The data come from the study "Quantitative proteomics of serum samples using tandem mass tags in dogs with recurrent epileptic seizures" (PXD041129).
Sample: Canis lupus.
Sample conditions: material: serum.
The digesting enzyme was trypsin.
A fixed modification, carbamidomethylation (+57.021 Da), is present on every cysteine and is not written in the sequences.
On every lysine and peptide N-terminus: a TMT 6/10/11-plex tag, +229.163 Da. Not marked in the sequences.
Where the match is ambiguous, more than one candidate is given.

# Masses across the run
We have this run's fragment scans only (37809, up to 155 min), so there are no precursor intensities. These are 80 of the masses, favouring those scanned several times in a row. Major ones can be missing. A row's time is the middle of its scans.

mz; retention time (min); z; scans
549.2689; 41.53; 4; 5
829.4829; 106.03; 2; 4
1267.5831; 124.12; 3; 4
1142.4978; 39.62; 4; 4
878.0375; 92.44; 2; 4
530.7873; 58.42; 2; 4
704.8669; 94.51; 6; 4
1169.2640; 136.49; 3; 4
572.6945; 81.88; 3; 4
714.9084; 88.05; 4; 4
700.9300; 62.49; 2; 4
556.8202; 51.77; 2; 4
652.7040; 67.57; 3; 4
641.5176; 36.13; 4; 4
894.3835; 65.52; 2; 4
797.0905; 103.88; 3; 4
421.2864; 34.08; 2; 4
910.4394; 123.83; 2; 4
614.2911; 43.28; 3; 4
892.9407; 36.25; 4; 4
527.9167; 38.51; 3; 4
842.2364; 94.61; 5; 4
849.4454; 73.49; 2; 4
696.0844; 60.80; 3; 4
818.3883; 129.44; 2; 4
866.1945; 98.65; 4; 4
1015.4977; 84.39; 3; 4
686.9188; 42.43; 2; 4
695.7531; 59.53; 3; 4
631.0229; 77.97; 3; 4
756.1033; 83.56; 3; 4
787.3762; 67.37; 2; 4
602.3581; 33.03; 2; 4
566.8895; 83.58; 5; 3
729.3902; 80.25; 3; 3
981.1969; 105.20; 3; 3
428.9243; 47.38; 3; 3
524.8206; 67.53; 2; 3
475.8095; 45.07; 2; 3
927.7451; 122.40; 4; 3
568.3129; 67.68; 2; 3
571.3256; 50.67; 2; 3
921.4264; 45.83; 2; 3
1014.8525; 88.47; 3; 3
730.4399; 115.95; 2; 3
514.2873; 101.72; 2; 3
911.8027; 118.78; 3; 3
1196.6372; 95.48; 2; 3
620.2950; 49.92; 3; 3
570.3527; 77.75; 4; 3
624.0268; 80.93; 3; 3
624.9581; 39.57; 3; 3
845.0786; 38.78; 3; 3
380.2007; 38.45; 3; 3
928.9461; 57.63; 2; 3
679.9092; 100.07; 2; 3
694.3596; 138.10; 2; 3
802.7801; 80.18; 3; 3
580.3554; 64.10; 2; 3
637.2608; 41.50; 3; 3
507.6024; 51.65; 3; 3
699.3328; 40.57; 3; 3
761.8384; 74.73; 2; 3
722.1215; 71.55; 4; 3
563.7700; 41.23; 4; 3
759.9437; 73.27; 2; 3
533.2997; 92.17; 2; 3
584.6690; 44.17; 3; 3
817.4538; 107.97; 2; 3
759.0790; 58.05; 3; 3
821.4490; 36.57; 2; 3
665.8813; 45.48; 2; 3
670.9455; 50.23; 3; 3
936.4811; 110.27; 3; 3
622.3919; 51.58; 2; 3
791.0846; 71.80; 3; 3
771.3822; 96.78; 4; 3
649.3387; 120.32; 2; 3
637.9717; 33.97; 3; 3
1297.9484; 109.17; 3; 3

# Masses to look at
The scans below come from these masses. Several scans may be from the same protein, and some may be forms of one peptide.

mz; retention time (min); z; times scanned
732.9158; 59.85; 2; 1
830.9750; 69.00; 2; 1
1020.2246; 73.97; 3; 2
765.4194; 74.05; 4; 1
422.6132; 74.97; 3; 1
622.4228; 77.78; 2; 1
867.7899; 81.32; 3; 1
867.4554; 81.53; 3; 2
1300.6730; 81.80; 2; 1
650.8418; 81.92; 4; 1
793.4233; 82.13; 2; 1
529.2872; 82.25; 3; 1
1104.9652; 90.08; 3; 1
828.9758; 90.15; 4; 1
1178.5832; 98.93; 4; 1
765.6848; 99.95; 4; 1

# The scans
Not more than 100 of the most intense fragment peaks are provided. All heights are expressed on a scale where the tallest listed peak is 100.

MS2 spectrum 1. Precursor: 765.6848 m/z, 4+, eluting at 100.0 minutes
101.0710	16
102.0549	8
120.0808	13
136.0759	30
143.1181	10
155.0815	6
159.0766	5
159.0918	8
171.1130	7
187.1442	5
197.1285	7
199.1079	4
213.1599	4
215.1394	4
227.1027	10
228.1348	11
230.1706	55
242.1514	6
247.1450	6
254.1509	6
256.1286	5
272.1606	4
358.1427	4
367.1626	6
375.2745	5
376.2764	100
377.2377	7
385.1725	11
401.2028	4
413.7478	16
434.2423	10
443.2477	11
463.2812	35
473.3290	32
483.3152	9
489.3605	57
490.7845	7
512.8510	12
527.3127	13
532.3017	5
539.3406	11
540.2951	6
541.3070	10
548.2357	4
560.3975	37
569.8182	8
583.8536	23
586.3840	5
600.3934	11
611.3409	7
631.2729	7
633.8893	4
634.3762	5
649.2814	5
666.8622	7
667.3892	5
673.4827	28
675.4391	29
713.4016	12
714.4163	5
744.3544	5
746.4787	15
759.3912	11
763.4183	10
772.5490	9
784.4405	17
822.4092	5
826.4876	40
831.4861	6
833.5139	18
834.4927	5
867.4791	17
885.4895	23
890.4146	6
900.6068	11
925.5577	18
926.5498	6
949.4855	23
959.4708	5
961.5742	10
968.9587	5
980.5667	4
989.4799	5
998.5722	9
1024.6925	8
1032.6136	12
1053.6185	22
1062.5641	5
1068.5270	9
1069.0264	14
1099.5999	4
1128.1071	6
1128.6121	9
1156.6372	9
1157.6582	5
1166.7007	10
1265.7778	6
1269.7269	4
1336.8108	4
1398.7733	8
Best candidate: PGVTEATITGLEPGTEYTIQVIALK, probability 0.99
Protein: Fibronectin (FN1, Q28275)
Assignments: y1 = 376.2764; y2 = 489.3605; y3 = 560.3975; y4 = 673.4827; y5 = 772.5490; y6 = 900.6068; y13 2+ = 831.4861; b3 = 483.3152; b5 = 713.4016; b6 = 784.4405; b7 = 885.4895; b8 = 998.5722; b10 = 1156.6372; b11 = 1269.7269; b12 = 1398.7733; b7-H2O = 867.4791; b8-H2O = 980.5667; int. ITG-H2O = 254.1509; int. PGT = 256.1286; int. ITG = 272.1606; int. EPGT = 385.1725; int. VTEA = 401.2028; int. PGTEY = 548.2357; int. PGTEYT = 649.2814; immonium Q = 101.0710; immonium E = 102.0549; immonium Y = 136.0759; cleaved tag = 230.1706

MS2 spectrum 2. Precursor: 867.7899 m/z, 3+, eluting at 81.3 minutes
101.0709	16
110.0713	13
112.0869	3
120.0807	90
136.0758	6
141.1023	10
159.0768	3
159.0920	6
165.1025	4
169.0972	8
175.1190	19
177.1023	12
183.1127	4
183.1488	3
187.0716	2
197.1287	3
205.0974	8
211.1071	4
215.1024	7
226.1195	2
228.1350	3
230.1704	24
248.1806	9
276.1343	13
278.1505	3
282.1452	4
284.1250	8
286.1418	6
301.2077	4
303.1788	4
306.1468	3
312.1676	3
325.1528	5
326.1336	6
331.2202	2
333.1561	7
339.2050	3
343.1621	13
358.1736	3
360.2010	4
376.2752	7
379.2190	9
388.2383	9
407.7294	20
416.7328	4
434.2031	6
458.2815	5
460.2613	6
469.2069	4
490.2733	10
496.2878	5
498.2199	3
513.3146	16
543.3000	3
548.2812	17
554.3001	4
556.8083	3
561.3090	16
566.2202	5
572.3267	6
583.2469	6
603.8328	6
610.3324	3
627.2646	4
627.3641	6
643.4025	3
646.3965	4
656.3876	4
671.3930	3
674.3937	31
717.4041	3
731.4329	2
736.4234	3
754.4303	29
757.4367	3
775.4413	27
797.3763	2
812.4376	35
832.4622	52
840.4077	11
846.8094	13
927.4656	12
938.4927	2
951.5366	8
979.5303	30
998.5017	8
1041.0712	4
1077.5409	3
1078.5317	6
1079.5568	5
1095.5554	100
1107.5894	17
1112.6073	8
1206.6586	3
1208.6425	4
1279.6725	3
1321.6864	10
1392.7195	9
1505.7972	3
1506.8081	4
Best candidate: TETITGFQVDAIPAN[+0.9840]GQNPIQR as its M+1 isotope, probability 0.90
Protein: Fibronectin (FN1, Q28275)
Assignments: y1 = 175.1190; y2 = 303.1788; y4 = 513.3146; y5 = 627.3641; y7 = 812.4376; y8 = 927.4656; y9 = 998.5017; y10 = 1095.5554; y10 2+ = 548.2812; y11 = 1208.6425; y12 = 1279.6725; b1 = 331.2202; b2 = 460.2613; b3 = 561.3090; b4 = 674.3937; b5 = 775.4413; b6 = 832.4622; b7 = 979.5303; b8 = 1107.5894; b9 = 1206.6586; b10 = 1321.6864; b11 = 1392.7195; b12 = 1505.7972; y4-NH3 = 496.2878; y5-NH3 = 610.3324; y10-NH3 = 1078.5317; b3-H2O = 543.3000; b4-H2O = 656.3876; b5-H2O = 757.4367; a4 = 646.3965; a7 = 951.5366; int. PA-CO = 141.1023; int. TG = 159.0768; int. PA = 169.0972; int. GF-CO = 177.1023; int. DA = 187.0716; int. GF = 205.0974; int. VD = 215.1024; int. QV = 228.1350; int. FQ = 276.1343; int. PAN[+0.9840] = 284.1250; int. VDA = 286.1418; int. TGF = 306.1468; int. GFQ = 333.1561; int. PIQ = 339.2050; int. QVD = 343.1621; int. TGFQ = 434.2031; int. PAN[+0.9840]GQ = 469.2069; int. PAN[+0.9840]GQN = 583.2469; immonium Q = 101.0709; immonium R-NH3 = 112.0869; immonium F = 120.0807; cleaved tag = 230.1704; b12 iso1 = 1506.8081

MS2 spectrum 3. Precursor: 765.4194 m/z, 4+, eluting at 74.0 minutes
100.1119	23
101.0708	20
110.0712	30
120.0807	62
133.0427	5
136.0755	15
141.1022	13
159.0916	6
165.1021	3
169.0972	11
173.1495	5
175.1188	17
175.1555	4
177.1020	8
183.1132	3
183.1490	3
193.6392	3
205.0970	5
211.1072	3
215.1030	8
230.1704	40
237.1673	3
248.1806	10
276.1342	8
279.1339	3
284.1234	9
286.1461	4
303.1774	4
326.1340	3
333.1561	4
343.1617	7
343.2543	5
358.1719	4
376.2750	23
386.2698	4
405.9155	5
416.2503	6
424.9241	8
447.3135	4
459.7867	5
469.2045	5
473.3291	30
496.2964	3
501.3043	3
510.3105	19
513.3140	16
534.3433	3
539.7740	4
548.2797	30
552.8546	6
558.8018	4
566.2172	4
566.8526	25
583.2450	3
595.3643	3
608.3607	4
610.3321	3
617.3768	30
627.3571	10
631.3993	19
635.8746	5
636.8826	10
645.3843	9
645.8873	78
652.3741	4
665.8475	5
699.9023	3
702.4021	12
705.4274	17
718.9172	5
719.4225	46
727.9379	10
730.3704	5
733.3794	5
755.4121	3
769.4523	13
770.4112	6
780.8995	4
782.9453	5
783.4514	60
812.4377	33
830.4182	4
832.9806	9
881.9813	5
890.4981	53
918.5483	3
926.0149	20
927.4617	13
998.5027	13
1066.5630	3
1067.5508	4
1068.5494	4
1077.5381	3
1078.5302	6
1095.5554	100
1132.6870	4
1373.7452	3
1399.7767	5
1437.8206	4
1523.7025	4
Best candidate: TKTETITGFQVDAIPAN[+0.9840]GQNPIQR, probability 0.99
Protein: Fibronectin (FN1, Q28275)
Assignments: y1 = 175.1188; y2 = 303.1774; y4 = 513.3140; y5 = 627.3571; y6 = 755.4121; y7 = 812.4377; y8 = 927.4617; y9 = 998.5027; y10 = 1095.5554; y10 2+ = 548.2797; b4 2+ = 459.7867; b5 2+ = 510.3105; b6 = 1132.6870; b6 2+ = 566.8526; b7 2+ = 617.3768; b8 2+ = 645.8873; b9 2+ = 719.4225; b10 2+ = 783.4514; b11 2+ = 832.9806; b12 2+ = 890.4981; b13 2+ = 926.0149; y5-NH3 = 610.3321; y10-NH3 = 1078.5302; b5-H2O 2+ = 501.3043; b8-H2O 2+ = 636.8826; b12-NH3 2+ = 881.9813; int. PA-CO = 141.1022; int. PA = 169.0972; int. GF-CO = 177.1020; int. GF = 205.0970; int. VD = 215.1030; int. FQ = 276.1342; int. PAN[+0.9840] = 284.1234; int. GFQ = 333.1561; int. QVD = 343.1617; int. PAN[+0.9840]GQ = 469.2045; int. PAN[+0.9840]GQN = 583.2450; immonium Q = 101.0708; immonium F = 120.0807; cleaved tag = 230.1704

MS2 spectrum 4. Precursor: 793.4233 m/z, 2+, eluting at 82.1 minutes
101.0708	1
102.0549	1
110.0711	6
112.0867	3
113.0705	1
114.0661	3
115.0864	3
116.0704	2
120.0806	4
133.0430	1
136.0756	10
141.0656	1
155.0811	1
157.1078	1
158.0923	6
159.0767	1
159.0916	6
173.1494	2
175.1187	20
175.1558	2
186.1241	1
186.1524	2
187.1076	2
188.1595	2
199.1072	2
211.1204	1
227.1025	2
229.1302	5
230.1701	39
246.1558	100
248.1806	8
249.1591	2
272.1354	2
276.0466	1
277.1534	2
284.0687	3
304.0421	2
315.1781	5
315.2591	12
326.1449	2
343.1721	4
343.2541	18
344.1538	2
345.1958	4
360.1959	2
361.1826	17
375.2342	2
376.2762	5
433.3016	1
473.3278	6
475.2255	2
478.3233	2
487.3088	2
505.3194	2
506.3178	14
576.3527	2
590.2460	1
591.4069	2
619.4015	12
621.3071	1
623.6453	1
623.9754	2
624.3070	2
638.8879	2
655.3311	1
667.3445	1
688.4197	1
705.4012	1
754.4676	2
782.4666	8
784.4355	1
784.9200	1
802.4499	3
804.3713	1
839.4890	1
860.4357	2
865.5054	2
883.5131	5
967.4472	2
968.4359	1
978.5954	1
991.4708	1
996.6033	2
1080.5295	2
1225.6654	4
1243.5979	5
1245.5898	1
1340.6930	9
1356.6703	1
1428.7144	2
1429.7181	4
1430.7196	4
Best candidate: IYLYTLNDN[+0.9840]AR, probability 0.99
Protein: Fibronectin (FN1, Q28275)
Assignments: y1 = 175.1187; y2 = 246.1558; y3 = 361.1826; y8 = 967.4472; y9 = 1080.5295; y10 = 1243.5979; b1 = 343.2541; b2 = 506.3178; b3 = 619.4015; b4 = 782.4666; b5 = 883.5131; b6 = 996.6033; b8 = 1225.6654; b9 = 1340.6930; y1-H2O = 157.1078; y1-NH3 = 158.0923; y2-NH3 = 229.1302; y3-H2O = 343.1721; y3-NH3 = 344.1538; y8-H2O 2+ = 475.2255; b5-H2O = 865.5054; a1 = 315.2591; a2 = 478.3233; a3 = 591.4069; a4 = 754.4676; int. YL-CO = 249.1591; int. YL = 277.1534; immonium R-NH3 = 112.0867; immonium Y = 136.0756; cleaved tag = 230.1701

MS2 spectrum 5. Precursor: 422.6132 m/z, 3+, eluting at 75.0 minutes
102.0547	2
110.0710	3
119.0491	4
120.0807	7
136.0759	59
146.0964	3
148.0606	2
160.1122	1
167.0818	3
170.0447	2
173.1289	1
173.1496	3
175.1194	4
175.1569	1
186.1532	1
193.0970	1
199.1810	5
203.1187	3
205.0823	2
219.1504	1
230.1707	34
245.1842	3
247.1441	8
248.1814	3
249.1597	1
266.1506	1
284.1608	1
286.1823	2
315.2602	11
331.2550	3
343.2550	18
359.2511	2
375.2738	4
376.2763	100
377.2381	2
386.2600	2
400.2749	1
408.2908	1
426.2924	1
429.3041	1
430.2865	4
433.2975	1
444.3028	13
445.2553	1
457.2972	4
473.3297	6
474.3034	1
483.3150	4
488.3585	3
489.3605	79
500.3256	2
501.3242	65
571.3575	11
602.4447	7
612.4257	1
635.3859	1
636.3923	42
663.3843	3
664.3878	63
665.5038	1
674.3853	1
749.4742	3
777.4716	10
Best candidate: ITGYIIK, probability 0.99
Protein: Fibronectin (FN1, Q28275)
Assignments: y1 = 376.2763; y2 = 489.3605; y2 2+ = 245.1842; y3 = 602.4447; b1 = 343.2550; b2 = 444.3028; b3 = 501.3242; b4 = 664.3878; b5 = 777.4716; y1-NH3 = 359.2511; b2-H2O = 426.2924; b3-H2O = 483.3150; a1 = 315.2602; a3 = 473.3297; a4 = 636.3923; a5 = 749.4742; immonium Y = 136.0759; cleaved tag = 230.1707

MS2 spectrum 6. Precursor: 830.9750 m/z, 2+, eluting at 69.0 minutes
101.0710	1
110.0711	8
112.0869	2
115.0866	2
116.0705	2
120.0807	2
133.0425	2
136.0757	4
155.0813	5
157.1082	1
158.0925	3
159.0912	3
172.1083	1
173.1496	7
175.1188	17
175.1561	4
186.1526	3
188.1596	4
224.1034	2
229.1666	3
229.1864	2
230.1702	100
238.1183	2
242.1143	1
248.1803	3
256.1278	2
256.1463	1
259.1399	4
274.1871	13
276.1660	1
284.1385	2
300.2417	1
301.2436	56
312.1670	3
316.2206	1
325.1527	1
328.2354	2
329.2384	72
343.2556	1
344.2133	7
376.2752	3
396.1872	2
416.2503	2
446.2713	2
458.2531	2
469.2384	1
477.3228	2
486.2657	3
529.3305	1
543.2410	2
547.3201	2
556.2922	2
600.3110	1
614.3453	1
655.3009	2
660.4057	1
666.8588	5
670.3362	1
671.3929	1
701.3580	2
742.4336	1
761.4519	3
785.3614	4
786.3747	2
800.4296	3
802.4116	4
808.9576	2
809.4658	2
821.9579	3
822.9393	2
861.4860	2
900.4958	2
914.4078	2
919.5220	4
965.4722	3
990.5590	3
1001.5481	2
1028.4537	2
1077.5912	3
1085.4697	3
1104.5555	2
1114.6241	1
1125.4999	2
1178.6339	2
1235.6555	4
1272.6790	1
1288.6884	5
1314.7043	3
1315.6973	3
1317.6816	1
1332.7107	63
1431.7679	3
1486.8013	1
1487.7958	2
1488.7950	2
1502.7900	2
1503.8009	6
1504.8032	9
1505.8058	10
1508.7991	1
Best candidate: VPGTSASATLTGLTR, probability 0.99
Protein: Fibronectin (FN1, Q28275)
Assignments: y1 = 175.1188; y2 = 276.1660; y4 = 446.2713; y5 = 547.3201; y6 = 660.4057; y7 = 761.4519; y9 = 919.5220; y10 = 990.5590; y11 = 1077.5912; y12 = 1178.6339; y13 = 1235.6555; y14 = 1332.7107; y14 2+ = 666.8588; b1 = 329.2384; b5 = 671.3929; b6 = 742.4336; b8 = 900.4958; b9 = 1001.5481; b10 = 1114.6241; y1-H2O = 157.1082; y1-NH3 = 158.0925; y2-NH3 = 259.1399; y14-H2O = 1314.7043; y14-NH3 = 1315.6973; a1 = 301.2436; int. PG = 155.0813; int. PGT-H2O = 238.1183; int. PGT = 256.1278; immonium R-NH3 = 112.0869; cleaved tag = 230.1702
Probably mixed in: NPDNDENGPWCYTTNPDVR, 3+, precursor 831.70. Ions: y2 = 274.1871; y4 = 486.2657; b3 = 556.2922; y5 = 600.3110; b4 = 670.3362; y6 = 701.3580; b5 = 785.3614; b6 = 914.4078; y8 = 965.4722; b7 = 1028.4537; b8 = 1085.4697; y9 = 1125.4999

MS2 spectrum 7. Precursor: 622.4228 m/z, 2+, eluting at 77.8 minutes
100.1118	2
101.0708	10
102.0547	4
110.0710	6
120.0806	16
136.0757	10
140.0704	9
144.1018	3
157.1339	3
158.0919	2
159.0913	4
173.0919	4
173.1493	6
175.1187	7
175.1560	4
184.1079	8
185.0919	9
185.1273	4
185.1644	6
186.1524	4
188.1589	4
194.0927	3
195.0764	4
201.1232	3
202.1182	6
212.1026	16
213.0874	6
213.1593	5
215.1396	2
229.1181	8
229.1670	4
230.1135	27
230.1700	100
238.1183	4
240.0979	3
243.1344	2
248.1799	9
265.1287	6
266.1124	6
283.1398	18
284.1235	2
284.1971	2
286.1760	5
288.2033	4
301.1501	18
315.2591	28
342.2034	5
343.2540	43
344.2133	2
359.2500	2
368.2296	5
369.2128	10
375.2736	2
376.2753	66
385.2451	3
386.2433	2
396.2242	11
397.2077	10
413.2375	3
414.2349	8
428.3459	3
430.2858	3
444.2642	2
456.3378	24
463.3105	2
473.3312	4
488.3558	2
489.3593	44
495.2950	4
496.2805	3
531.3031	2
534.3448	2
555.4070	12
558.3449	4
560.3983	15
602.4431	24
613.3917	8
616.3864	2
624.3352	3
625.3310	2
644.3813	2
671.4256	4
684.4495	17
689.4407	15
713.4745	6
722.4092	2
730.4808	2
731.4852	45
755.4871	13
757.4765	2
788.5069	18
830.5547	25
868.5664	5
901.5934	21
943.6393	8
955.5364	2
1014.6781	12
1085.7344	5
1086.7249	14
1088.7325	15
Best candidate: IIVEALK, probability 0.99
Protein: Fibronectin (FN1, Q28275)
Assignments: y1 = 376.2753; y2 = 489.3593; y3 = 560.3983; y4 = 689.4407; y5 = 788.5069; y6 = 901.5934; b1 = 343.2540; b2 = 456.3378; b3 = 555.4070; b4 = 684.4495; b5 = 755.4871; b6 = 868.5664; y1-NH3 = 359.2500; y4-H2O = 671.4256; y5-NH3 2+ = 386.2433; a1 = 315.2591; a2 = 428.3459; int. IVE = 342.2034; int. IVEA = 413.2375; immonium E = 102.0547; cleaved tag = 230.1700

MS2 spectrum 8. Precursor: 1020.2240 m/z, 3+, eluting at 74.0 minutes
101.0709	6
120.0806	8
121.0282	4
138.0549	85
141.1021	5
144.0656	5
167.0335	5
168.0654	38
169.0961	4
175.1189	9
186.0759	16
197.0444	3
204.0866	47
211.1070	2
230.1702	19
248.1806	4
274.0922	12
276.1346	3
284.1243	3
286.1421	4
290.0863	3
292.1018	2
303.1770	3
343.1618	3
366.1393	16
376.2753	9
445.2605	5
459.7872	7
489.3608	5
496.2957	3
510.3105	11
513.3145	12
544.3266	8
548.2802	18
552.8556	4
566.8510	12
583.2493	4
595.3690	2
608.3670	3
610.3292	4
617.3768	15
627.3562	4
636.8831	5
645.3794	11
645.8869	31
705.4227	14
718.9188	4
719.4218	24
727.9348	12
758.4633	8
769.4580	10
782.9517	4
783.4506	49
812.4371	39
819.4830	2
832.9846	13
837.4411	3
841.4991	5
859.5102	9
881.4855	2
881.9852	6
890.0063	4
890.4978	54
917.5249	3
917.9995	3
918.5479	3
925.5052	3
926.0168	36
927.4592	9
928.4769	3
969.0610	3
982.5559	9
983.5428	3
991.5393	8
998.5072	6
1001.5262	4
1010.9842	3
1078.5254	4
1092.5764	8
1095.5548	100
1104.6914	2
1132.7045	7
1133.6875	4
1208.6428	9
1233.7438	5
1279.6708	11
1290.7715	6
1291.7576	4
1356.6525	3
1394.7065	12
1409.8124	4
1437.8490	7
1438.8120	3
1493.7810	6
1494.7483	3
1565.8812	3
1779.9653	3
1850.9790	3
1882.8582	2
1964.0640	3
Same neutral mass as scan 3, at another charge and at about the same time. The peaks in common include scan 3's y2, y4, y5, y7, y8, y9, y10 and y10 2+.
Best candidate: TKTETITGFQVDAIPAN[+0.9840]GQNPIQR, probability 0.99
Protein: Fibronectin (FN1, Q28275)
Assignments: y1 = 175.1189; y2 = 303.1770; y4 = 513.3145; y5 = 627.3562; y7 = 812.4371; y8 = 927.4592; y9 = 998.5072; y10 = 1095.5548; y10 2+ = 548.2802; y11 = 1208.6428; y12 = 1279.6708; y13 = 1394.7065; y14 = 1493.7810; b4 2+ = 459.7872; b5 2+ = 510.3105; b6 = 1132.7045; b6 2+ = 566.8510; b7 = 1233.7438; b7 2+ = 617.3768; b8 = 1290.7715; b8 2+ = 645.8869; b9 = 1437.8490; b9 2+ = 719.4218; b10 = 1565.8812; b10 2+ = 783.4506; b11 2+ = 832.9846; b12 2+ = 890.4978; b13 2+ = 926.0168; b14 2+ = 982.5559; y5-NH3 = 610.3292; y10-NH3 = 1078.5254; b7-H2O 2+ = 608.3670; b8-H2O 2+ = 636.8831; b12-H2O 2+ = 881.4855; b12-NH3 2+ = 881.9852; int. PA-CO = 141.1021; int. PA = 169.0961; int. FQ = 276.1346; int. PAN[+0.9840] = 284.1243; int. VDA = 286.1421; int. QVD = 343.1618; int. PAN[+0.9840]GQN = 583.2493; immonium Q = 101.0709; immonium F = 120.0806; cleaved tag = 230.1702

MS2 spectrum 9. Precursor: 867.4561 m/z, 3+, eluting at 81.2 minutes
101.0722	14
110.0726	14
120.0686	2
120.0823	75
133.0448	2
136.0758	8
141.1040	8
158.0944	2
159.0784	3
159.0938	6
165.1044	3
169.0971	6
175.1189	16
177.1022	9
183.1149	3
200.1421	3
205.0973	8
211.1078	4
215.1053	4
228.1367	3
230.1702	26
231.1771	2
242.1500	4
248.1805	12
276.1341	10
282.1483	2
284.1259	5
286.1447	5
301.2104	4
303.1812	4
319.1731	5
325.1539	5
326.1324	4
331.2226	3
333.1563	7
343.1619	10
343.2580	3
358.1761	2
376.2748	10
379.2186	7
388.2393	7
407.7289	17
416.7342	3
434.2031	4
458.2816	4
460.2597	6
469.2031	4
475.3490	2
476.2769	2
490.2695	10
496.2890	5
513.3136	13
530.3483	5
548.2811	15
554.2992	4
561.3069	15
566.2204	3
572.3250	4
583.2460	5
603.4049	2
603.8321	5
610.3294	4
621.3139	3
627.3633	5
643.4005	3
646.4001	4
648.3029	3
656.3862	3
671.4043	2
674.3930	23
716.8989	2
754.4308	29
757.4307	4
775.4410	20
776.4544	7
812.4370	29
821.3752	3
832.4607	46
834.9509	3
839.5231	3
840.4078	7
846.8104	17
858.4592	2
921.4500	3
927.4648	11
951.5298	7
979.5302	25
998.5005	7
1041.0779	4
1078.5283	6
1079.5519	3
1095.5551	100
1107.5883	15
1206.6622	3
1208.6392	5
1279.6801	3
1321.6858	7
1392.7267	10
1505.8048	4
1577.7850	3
Compared with scan 3, this peptide measures about 458.30 Da lighter. Recurring here: scan 3's y2, y4, y5, y7, y8, y9, y10 and y10 2+. Moved by the same mass: scan 3's b6 to 674.3930 (b4 here).
Best candidate: TETITGFQVDAIPAN[+0.9840]GQNPIQR, probability 0.99
Protein: Fibronectin (FN1, Q28275)
Assignments: y1 = 175.1189; y2 = 303.1812; y4 = 513.3136; y5 = 627.3633; y7 = 812.4370; y8 = 927.4648; y9 = 998.5005; y10 = 1095.5551; y10 2+ = 548.2811; y11 = 1208.6392; y12 = 1279.6801; b2 = 460.2597; b3 = 561.3069; b4 = 674.3930; b5 = 775.4410; b6 = 832.4607; b7 = 979.5302; b8 = 1107.5883; b9 = 1206.6622; b10 = 1321.6858; b11 = 1392.7267; b12 = 1505.8048; y1-NH3 = 158.0944; y4-NH3 = 496.2890; y5-NH3 = 610.3294; y10-NH3 = 1078.5283; b4-H2O = 656.3862; b5-H2O = 757.4307; a4 = 646.4001; a7 = 951.5298; int. PA-CO = 141.1040; int. TG = 159.0784; int. PA = 169.0971; int. GF-CO = 177.1022; int. GF = 205.0973; int. QV = 228.1367; int. IQ = 242.1500; int. FQ = 276.1341; int. PAN[+0.9840] = 284.1259; int. GFQ = 333.1563; int. QVD = 343.1619; int. TGFQ = 434.2031; int. PAN[+0.9840]GQ = 469.2031; int. PAN[+0.9840]GQN = 583.2460; immonium Q = 101.0722; immonium F = 120.0823; cleaved tag = 230.1702

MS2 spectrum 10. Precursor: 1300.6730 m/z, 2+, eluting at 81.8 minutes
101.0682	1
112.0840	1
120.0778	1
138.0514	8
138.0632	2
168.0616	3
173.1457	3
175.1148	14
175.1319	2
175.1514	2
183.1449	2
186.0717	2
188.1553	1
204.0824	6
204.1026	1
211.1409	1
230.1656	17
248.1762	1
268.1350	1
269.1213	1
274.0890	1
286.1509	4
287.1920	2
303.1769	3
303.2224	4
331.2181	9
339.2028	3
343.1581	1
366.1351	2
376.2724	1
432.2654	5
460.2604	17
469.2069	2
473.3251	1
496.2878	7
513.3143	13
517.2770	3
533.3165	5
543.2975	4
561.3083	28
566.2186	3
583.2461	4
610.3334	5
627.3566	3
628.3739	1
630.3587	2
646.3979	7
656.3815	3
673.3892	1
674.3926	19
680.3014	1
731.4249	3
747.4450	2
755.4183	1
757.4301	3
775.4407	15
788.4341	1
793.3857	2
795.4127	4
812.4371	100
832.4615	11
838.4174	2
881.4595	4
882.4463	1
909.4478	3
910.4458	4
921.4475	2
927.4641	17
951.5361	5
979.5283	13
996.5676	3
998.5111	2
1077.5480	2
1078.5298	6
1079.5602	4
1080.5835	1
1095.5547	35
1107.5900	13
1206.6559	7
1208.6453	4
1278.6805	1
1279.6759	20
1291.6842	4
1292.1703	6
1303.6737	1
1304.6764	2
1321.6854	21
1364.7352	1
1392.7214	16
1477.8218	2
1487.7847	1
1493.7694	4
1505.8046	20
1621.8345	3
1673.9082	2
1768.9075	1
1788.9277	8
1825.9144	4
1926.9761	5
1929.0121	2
The same neutral mass as scan 9, at another charge. Recurring here: scan 9's y4, y5, y7, y8, y9, y10, y11 and y12.
Best candidate: TETITGFQVDAIPAN[+0.9840]GQNPIQR, probability 0.99
Protein: Fibronectin (FN1, Q28275)
Assignments: y2 = 303.1769; y4 = 513.3143; y5 = 627.3566; y6 = 755.4183; y7 = 812.4371; y8 = 927.4641; y9 = 998.5111; y10 = 1095.5547; y11 = 1208.6453; y12 = 1279.6759; y14 = 1493.7694; y15 = 1621.8345; y16 = 1768.9075; y17 = 1825.9144; y18 = 1926.9761; b1 = 331.2181; b2 = 460.2604; b3 = 561.3083; b4 = 674.3926; b5 = 775.4407; b6 = 832.4615; b7 = 979.5283; b8 = 1107.5900; b9 = 1206.6559; b10 = 1321.6854; b11 = 1392.7214; b12 = 1505.8046; b14 = 1673.9082; b15 = 1788.9277; y2-NH3 = 286.1509; y4-NH3 = 496.2878; y5-NH3 = 610.3334; y7-NH3 = 795.4127; y8-NH3 = 910.4458; y10-NH3 = 1078.5298; b3-H2O = 543.2975; b4-H2O = 656.3815; b5-H2O = 757.4301; b10-H2O = 1303.6737; b12-H2O = 1487.7847; a1 = 303.2224; a2 = 432.2654; a3 = 533.3165; a4 = 646.3979; a5 = 747.4450; a7 = 951.5361; a11 = 1364.7352; p-H2O 2+ = 1291.6842; p-NH3 2+ = 1292.1703; int. PIQ = 339.2028; int. PAN[+0.9840]GQ = 469.2069; int. PAN[+0.9840]GQN = 583.2461

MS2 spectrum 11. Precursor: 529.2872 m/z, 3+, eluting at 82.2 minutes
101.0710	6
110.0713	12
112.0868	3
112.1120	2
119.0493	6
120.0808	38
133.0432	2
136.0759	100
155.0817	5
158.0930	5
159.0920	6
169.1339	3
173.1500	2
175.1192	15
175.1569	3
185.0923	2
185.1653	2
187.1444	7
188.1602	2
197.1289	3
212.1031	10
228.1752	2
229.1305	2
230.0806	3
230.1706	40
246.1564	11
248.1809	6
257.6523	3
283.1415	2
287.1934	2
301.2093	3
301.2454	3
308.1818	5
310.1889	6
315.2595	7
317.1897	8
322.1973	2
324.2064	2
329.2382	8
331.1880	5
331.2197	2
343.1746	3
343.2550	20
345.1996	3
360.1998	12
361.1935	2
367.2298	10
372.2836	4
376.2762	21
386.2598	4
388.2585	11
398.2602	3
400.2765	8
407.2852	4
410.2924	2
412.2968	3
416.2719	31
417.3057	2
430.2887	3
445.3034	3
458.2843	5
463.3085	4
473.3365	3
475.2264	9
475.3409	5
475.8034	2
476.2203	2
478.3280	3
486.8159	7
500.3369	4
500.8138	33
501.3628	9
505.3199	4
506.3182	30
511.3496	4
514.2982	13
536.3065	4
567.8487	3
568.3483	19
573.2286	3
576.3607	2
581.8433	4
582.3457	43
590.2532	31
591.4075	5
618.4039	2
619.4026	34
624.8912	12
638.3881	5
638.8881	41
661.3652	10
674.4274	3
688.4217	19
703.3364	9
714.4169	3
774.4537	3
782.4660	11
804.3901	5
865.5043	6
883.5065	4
Same neutral mass as scan 4, at another charge and at about the same time. A modification may sit on another residue here, which would move the fragments between the two sites. Shared peaks include scan 4's b1, b2, b3, b4, b5, y1 and y2.
Best candidate: IYLYTLN[+0.9840]DNAR, probability 0.99
Protein: Fibronectin (FN1, Q28275)
Assignments: y1 = 175.1192; y2 = 246.1564; y3 = 360.1998; y4 = 475.2264; y5 = 590.2532; y6 = 703.3364; y7 = 804.3901; b1 = 343.2550; b2 = 506.3182; b3 = 619.4026; b4 = 782.4660; b5 = 883.5065; y1-NH3 = 158.0930; y2-NH3 = 229.1305; y3-NH3 = 343.1746; y5-NH3 = 573.2286; b5-H2O = 865.5043; a1 = 315.2595; a2 = 478.3280; a3 = 591.4075; immonium R-NH3 = 112.0868; immonium Y = 136.0759; cleaved tag = 230.1706

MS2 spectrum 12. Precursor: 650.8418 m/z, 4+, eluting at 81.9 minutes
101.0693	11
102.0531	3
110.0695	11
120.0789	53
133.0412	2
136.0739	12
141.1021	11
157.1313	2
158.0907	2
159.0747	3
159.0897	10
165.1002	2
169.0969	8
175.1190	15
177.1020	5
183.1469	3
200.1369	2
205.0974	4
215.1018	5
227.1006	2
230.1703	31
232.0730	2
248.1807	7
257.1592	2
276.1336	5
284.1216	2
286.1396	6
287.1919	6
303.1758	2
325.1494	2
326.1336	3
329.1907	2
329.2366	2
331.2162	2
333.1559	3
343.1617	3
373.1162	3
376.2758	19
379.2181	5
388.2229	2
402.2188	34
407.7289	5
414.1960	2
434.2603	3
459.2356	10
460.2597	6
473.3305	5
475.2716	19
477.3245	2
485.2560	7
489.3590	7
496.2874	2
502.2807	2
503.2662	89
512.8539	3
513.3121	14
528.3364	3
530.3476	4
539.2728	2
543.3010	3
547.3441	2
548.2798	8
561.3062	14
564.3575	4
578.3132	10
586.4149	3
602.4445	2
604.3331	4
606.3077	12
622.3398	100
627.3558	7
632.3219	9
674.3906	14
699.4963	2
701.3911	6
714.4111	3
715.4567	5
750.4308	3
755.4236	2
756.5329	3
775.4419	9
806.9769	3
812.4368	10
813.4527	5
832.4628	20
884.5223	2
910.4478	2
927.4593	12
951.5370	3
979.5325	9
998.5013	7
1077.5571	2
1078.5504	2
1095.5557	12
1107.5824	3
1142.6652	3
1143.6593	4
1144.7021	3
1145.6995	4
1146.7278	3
Same neutral mass as scan 10, in a different charge state and at about the same time. Shared peaks include that scan's y2, y4, y5, y6, y7, y8, y9 and y10.
Best candidate: TETITGFQVDAIPAN[+0.9840]GQNPIQR, probability 0.99
Protein: Fibronectin (FN1, Q28275)
Assignments: y1 = 175.1190; y2 = 303.1758; y4 = 513.3121; y4 2+ = 257.1592; y5 = 627.3558; y6 = 755.4236; y7 = 812.4368; y8 = 927.4593; y9 = 998.5013; y10 = 1095.5557; y10 2+ = 548.2798; b1 = 331.2162; b2 = 460.2597; b3 = 561.3062; b4 = 674.3906; b5 = 775.4419; b6 = 832.4628; b7 = 979.5325; b8 = 1107.5824; y1-NH3 = 158.0907; y4-NH3 = 496.2874; y8-NH3 = 910.4478; b3-H2O = 543.3010; a7 = 951.5370; int. PAN[+0.9840] = 284.1216; int. VDA = 286.1396; int. GFQ = 333.1559; int. QVD = 343.1617; int. QVDA = 414.1960; immonium Q = 101.0693; immonium F = 120.0789; cleaved tag = 230.1703

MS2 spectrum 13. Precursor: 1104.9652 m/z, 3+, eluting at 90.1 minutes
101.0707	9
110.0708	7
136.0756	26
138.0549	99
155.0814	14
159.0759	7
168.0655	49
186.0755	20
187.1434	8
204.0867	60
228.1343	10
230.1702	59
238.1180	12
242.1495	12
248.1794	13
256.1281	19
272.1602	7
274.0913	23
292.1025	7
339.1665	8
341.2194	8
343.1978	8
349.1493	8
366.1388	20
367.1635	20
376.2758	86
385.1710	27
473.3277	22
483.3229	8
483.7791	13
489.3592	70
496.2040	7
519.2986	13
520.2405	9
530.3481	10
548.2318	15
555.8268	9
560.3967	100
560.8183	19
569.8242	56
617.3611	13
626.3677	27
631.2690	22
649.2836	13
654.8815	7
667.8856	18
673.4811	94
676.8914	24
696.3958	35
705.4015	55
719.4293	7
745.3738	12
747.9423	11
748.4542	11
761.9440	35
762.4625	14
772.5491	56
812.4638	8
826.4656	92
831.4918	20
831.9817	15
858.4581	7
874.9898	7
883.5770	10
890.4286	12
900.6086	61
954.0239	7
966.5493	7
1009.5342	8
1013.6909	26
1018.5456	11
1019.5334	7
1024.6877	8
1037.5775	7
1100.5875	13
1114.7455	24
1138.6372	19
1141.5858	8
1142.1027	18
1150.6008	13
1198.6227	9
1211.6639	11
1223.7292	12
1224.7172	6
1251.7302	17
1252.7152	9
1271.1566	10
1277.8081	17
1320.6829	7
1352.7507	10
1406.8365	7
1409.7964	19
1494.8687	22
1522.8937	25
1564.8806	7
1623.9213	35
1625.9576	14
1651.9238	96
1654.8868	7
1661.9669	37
Compared with scan 1, the neutral mass is about 253.16 Da heavier. The peaks in common include scan 1's y1, y2, y3, y4, y5, y6 and y13 2+. Shifted by that mass: scan 1's b5 to 966.5493 (b7 here), b7 to 1138.6372 (b9 here), b8 to 1251.7302 (b10 here), b10 to 1409.7964 (b12 here), b11 to 1522.8937 (b13 here).
Best candidate: PRPGVTEATITGLEPGTEYTIQVIALK, probability 0.99
Protein: Fibronectin (FN1, Q28275)
Assignments: y1 = 376.2758; y2 = 489.3592; y3 = 560.3967; y4 = 673.4811; y5 = 772.5491; y6 = 900.6086; y7 = 1013.6909; y8 = 1114.7455; y9 = 1277.8081; y10 = 1406.8365; y13 = 1661.9669; y13 2+ = 831.4918; b2 = 483.3229; b7 = 966.5493; b7 2+ = 483.7791; b8 2+ = 519.2986; b9 = 1138.6372; b9 2+ = 569.8242; b10 = 1251.7302; b10 2+ = 626.3677; b11 2+ = 676.8914; b12 = 1409.7964; b12 2+ = 705.4015; b13 = 1522.8937; b13 2+ = 761.9440; b14 = 1651.9238; b14 2+ = 826.4656; b15 2+ = 874.9898; b17 2+ = 954.0239; b18 2+ = 1018.5456; b20 2+ = 1150.6008; y6-NH3 = 883.5770; b9-H2O 2+ = 560.8183; b10-H2O 2+ = 617.3611; b11-H2O 2+ = 667.8856; b12-H2O 2+ = 696.3958; b18-H2O 2+ = 1009.5342; b20-H2O 2+ = 1141.5858; b20-NH3 2+ = 1142.1027; b21-NH3 2+ = 1198.6227; a10 = 1223.7292; a14 = 1623.9213; int. PG = 155.0814; int. TG = 159.0759; int. QV = 228.1343; int. PGT-H2O = 238.1180; int. IQ = 242.1495; int. PGT = 256.1281; int. ITG = 272.1602; int. IQV = 341.2194; int. TIQ = 343.1978; int. EPGT = 385.1710; int. PGTEY = 548.2318; int. PGTEYT = 649.2836; immonium Q = 101.0707; immonium Y = 136.0756; cleaved tag = 230.1702

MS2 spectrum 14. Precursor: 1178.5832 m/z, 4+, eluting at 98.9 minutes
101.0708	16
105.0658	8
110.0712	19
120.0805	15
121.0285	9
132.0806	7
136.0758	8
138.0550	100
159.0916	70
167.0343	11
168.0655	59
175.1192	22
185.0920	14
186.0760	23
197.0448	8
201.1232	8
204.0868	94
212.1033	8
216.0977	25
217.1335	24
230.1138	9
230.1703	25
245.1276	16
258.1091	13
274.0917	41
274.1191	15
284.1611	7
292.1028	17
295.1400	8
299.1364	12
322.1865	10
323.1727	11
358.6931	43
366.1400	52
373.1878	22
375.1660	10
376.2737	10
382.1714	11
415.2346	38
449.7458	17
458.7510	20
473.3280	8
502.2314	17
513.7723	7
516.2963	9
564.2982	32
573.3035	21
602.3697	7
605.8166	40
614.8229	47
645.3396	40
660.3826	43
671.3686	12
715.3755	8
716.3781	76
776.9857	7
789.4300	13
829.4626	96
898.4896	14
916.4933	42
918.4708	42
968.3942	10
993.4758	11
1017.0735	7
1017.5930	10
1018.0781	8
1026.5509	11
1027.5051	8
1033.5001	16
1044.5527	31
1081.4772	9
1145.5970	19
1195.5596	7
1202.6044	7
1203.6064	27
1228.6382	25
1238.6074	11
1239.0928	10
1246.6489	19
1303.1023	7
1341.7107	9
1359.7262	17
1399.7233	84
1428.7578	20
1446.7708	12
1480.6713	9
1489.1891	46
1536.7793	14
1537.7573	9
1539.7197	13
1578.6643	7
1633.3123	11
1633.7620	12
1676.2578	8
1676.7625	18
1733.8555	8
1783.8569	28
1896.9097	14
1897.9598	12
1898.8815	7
Best candidate: TGQEALSQTTISWTPFQESSEYIISCHPVGIDEEPLQFR as its M+1 isotope, probability 0.98
Protein: Fibronectin (FN1, Q28275)
Assignments: y1 = 175.1192; y2 = 322.1865; y5 = 660.3826; y6 = 789.4300; y7 = 918.4708; y8 = 1033.5001; y10 = 1203.6064; y12 = 1399.7233; y13 = 1536.7793; y15 = 1783.8569; y16 = 1896.9097; y21 2+ = 1238.6074; y22 2+ = 1303.1023; y25 2+ = 1489.1891; y26 2+ = 1539.7197; y28 2+ = 1676.2578; b3 = 516.2963; b4 = 645.3396; b5 = 716.3781; b6 = 829.4626; b7 = 916.4933; b8 = 1044.5527; b9 = 1145.5970; b10 = 1246.6489; b11 = 1359.7262; b12 = 1446.7708; y25-NH3 2+ = 1480.6713; b7-H2O = 898.4896; b8-H2O = 1026.5509; b10-H2O = 1228.6382; b11-H2O = 1341.7107; b12-H2O = 1428.7578; int. LS = 201.1232; int. QT-H2O = 212.1033; int. SQ = 216.0977; int. PF-CO = 217.1335; int. QT = 230.1138; int. PF = 245.1276; int. QE = 258.1091; int. SW = 274.1191; int. PFQ = 373.1878; int. SWT = 375.1660; int. PFQE = 502.2314; immonium Q = 101.0708; immonium H = 110.0712; immonium F = 120.0805; immonium Y = 136.0758; immonium W = 159.0916; cleaved tag = 230.1703; y28 2+ iso1 = 1676.7625

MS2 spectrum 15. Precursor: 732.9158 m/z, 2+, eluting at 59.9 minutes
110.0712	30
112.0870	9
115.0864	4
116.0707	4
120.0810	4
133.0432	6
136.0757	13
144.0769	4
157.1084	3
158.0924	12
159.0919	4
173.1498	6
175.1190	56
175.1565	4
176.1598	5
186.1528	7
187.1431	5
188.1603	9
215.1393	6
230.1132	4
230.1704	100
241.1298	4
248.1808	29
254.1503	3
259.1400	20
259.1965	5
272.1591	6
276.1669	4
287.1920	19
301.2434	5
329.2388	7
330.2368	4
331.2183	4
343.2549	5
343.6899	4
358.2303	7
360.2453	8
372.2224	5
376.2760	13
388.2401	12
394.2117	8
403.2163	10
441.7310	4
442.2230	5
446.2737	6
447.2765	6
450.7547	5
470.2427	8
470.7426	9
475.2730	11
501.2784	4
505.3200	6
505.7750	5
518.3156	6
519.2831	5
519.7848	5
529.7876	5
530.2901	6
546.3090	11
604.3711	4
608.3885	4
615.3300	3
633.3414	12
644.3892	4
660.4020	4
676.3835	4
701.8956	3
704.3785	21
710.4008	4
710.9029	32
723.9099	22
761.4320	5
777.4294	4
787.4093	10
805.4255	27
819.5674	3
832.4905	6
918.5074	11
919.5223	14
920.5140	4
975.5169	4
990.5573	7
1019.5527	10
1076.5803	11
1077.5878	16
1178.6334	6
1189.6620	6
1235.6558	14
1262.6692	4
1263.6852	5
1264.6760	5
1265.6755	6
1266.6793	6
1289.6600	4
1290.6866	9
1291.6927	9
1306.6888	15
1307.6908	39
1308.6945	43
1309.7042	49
Compared with scan 6, this peptide measures about 196.12 Da lighter. Shared peaks include scan 6's y1, y2, y4, y6, y9, y10, y11 and y12. Moved by the same mass: that scan's b5 to 475.2730 (b3 here), b6 to 546.3090 (b4 here), b8 to 704.3785 (b6 here), b9 to 805.4255 (b7 here), b10 to 918.5074 (b8 here).
Best candidate: GTSASATLTGLTR, probability 0.99
Protein: Fibronectin (FN1, Q28275)
Assignments: y1 = 175.1190; y2 = 276.1669; y4 = 446.2737; y6 = 660.4020; y8 = 832.4905; y9 = 919.5223; y10 = 990.5573; y11 = 1077.5878; y12 = 1178.6334; b1 = 287.1920; b2 = 388.2401; b3 = 475.2730; b4 = 546.3090; b5 = 633.3414; b6 = 704.3785; b7 = 805.4255; b8 = 918.5074; b9 = 1019.5527; b10 = 1076.5803; b11 = 1189.6620; y1-H2O = 157.1084; y1-NH3 = 158.0924; y2-NH3 = 259.1400; y3-NH3 = 372.2224; y5-NH3 = 530.2901; b5-H2O = 615.3300; b7-H2O = 787.4093; a1 = 259.1965; a2 = 360.2453; a3 = 447.2765; a4 = 518.3156; a6 = 676.3835; a7 = 777.4294; p-H2O 2+ = 723.9099; int. ASA = 230.1132; int. LTG-H2O = 254.1503; int. LTG = 272.1591; immonium R-NH3 = 112.0870; cleaved tag = 230.1704

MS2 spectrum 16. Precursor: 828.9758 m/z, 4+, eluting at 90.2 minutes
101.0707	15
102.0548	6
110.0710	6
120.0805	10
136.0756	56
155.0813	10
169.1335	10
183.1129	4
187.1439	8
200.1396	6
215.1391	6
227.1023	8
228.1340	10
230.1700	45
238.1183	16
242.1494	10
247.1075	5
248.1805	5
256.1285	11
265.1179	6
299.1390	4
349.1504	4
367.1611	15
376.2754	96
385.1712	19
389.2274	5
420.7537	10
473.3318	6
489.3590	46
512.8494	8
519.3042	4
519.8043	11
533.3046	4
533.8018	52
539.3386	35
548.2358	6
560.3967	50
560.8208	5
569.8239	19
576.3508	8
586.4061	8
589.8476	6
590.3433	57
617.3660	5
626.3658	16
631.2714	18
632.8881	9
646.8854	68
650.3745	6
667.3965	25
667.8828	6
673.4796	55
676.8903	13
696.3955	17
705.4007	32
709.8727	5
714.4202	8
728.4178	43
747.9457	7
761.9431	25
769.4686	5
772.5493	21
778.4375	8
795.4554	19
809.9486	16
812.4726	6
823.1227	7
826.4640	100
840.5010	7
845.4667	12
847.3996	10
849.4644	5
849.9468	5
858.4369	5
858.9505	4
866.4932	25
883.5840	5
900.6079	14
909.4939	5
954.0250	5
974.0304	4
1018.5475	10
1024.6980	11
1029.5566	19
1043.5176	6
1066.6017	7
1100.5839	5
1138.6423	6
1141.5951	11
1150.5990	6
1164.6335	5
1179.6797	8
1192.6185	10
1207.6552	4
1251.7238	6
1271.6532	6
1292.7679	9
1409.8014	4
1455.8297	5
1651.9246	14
Same neutral mass as scan 13, at another charge and at about the same time. Shared peaks include that scan's b18 2+, b20 2+, y1, y2, y3, y4, y5 and y6.
Best candidate: PRPGVTEATITGLEPGTEYTIQVIALK, probability 0.99
Protein: Fibronectin (FN1, Q28275)
Assignments: y1 = 376.2754; y2 = 489.3590; y3 = 560.3967; y4 = 673.4796; y5 = 772.5493; y6 = 900.6079; b8 2+ = 519.3042; b9 = 1138.6423; b9 2+ = 569.8239; b10 = 1251.7238; b10 2+ = 626.3658; b11 2+ = 676.8903; b12 = 1409.8014; b12 2+ = 705.4007; b13 2+ = 761.9431; b14 = 1651.9246; b14 2+ = 826.4640; b17 2+ = 954.0250; b18 2+ = 1018.5475; b20 2+ = 1150.5990; y6-NH3 = 883.5840; b9-H2O 2+ = 560.8208; b10-H2O 2+ = 617.3660; b11-H2O 2+ = 667.8828; b12-H2O 2+ = 696.3955; b20-H2O 2+ = 1141.5951; int. PG = 155.0813; int. TI-CO = 187.1439; int. QV-CO = 200.1396; int. TI = 215.1391; int. EP = 227.1023; int. QV = 228.1340; int. PGT-H2O = 238.1183; int. IQ = 242.1494; int. YT-H2O = 247.1075; int. PGT = 256.1285; int. YT = 265.1179; int. EPGT = 385.1712; int. PGTEY = 548.2358; immonium Q = 101.0707; immonium E = 102.0548; immonium Y = 136.0756; cleaved tag = 230.1700

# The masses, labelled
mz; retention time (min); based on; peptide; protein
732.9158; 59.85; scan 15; GTSASATLTGLTR; FN1
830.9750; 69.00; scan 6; VPGTSASATLTGLTR; FN1
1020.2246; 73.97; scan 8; TKTETITGFQVDAIPAN[+0.9840]GQNPIQR; FN1
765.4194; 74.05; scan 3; TKTETITGFQVDAIPAN[+0.9840]GQNPIQR; FN1
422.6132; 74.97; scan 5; ITGYIIK; FN1
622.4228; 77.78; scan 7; IIVEALK; FN1
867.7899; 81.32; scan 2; TETITGFQVDAIPAN[+0.9840]GQNPIQR as its M+1 isotope; FN1
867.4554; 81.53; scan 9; TETITGFQVDAIPAN[+0.9840]GQNPIQR; FN1
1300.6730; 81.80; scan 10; TETITGFQVDAIPAN[+0.9840]GQNPIQR; FN1
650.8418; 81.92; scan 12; TETITGFQVDAIPAN[+0.9840]GQNPIQR; FN1
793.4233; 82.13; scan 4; IYLYTLNDN[+0.9840]AR; FN1
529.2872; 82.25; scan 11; IYLYTLN[+0.9840]DNAR; FN1
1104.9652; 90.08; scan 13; PRPGVTEATITGLEPGTEYTIQVIALK; FN1
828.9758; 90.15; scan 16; PRPGVTEATITGLEPGTEYTIQVIALK; FN1
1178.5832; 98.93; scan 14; TGQEALSQTTISWTPFQESSEYIISCHPVGIDEEPLQFR as its M+1 isotope; FN1
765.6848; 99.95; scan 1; PGVTEATITGLEPGTEYTIQVIALK; FN1

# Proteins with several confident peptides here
- Scans 1, 2, 3, 4, 5, 6, 7, 8, 9, 10, 11, 12, 13, 14, 15 and 16: 10 peptides of Fibronectin (FN1, Q28275). These scans cover residues 1785-1808, 1830-1840, 1884-1890, 1905-1931, 1945-1998 and 2004-2010 of its 2208 residues.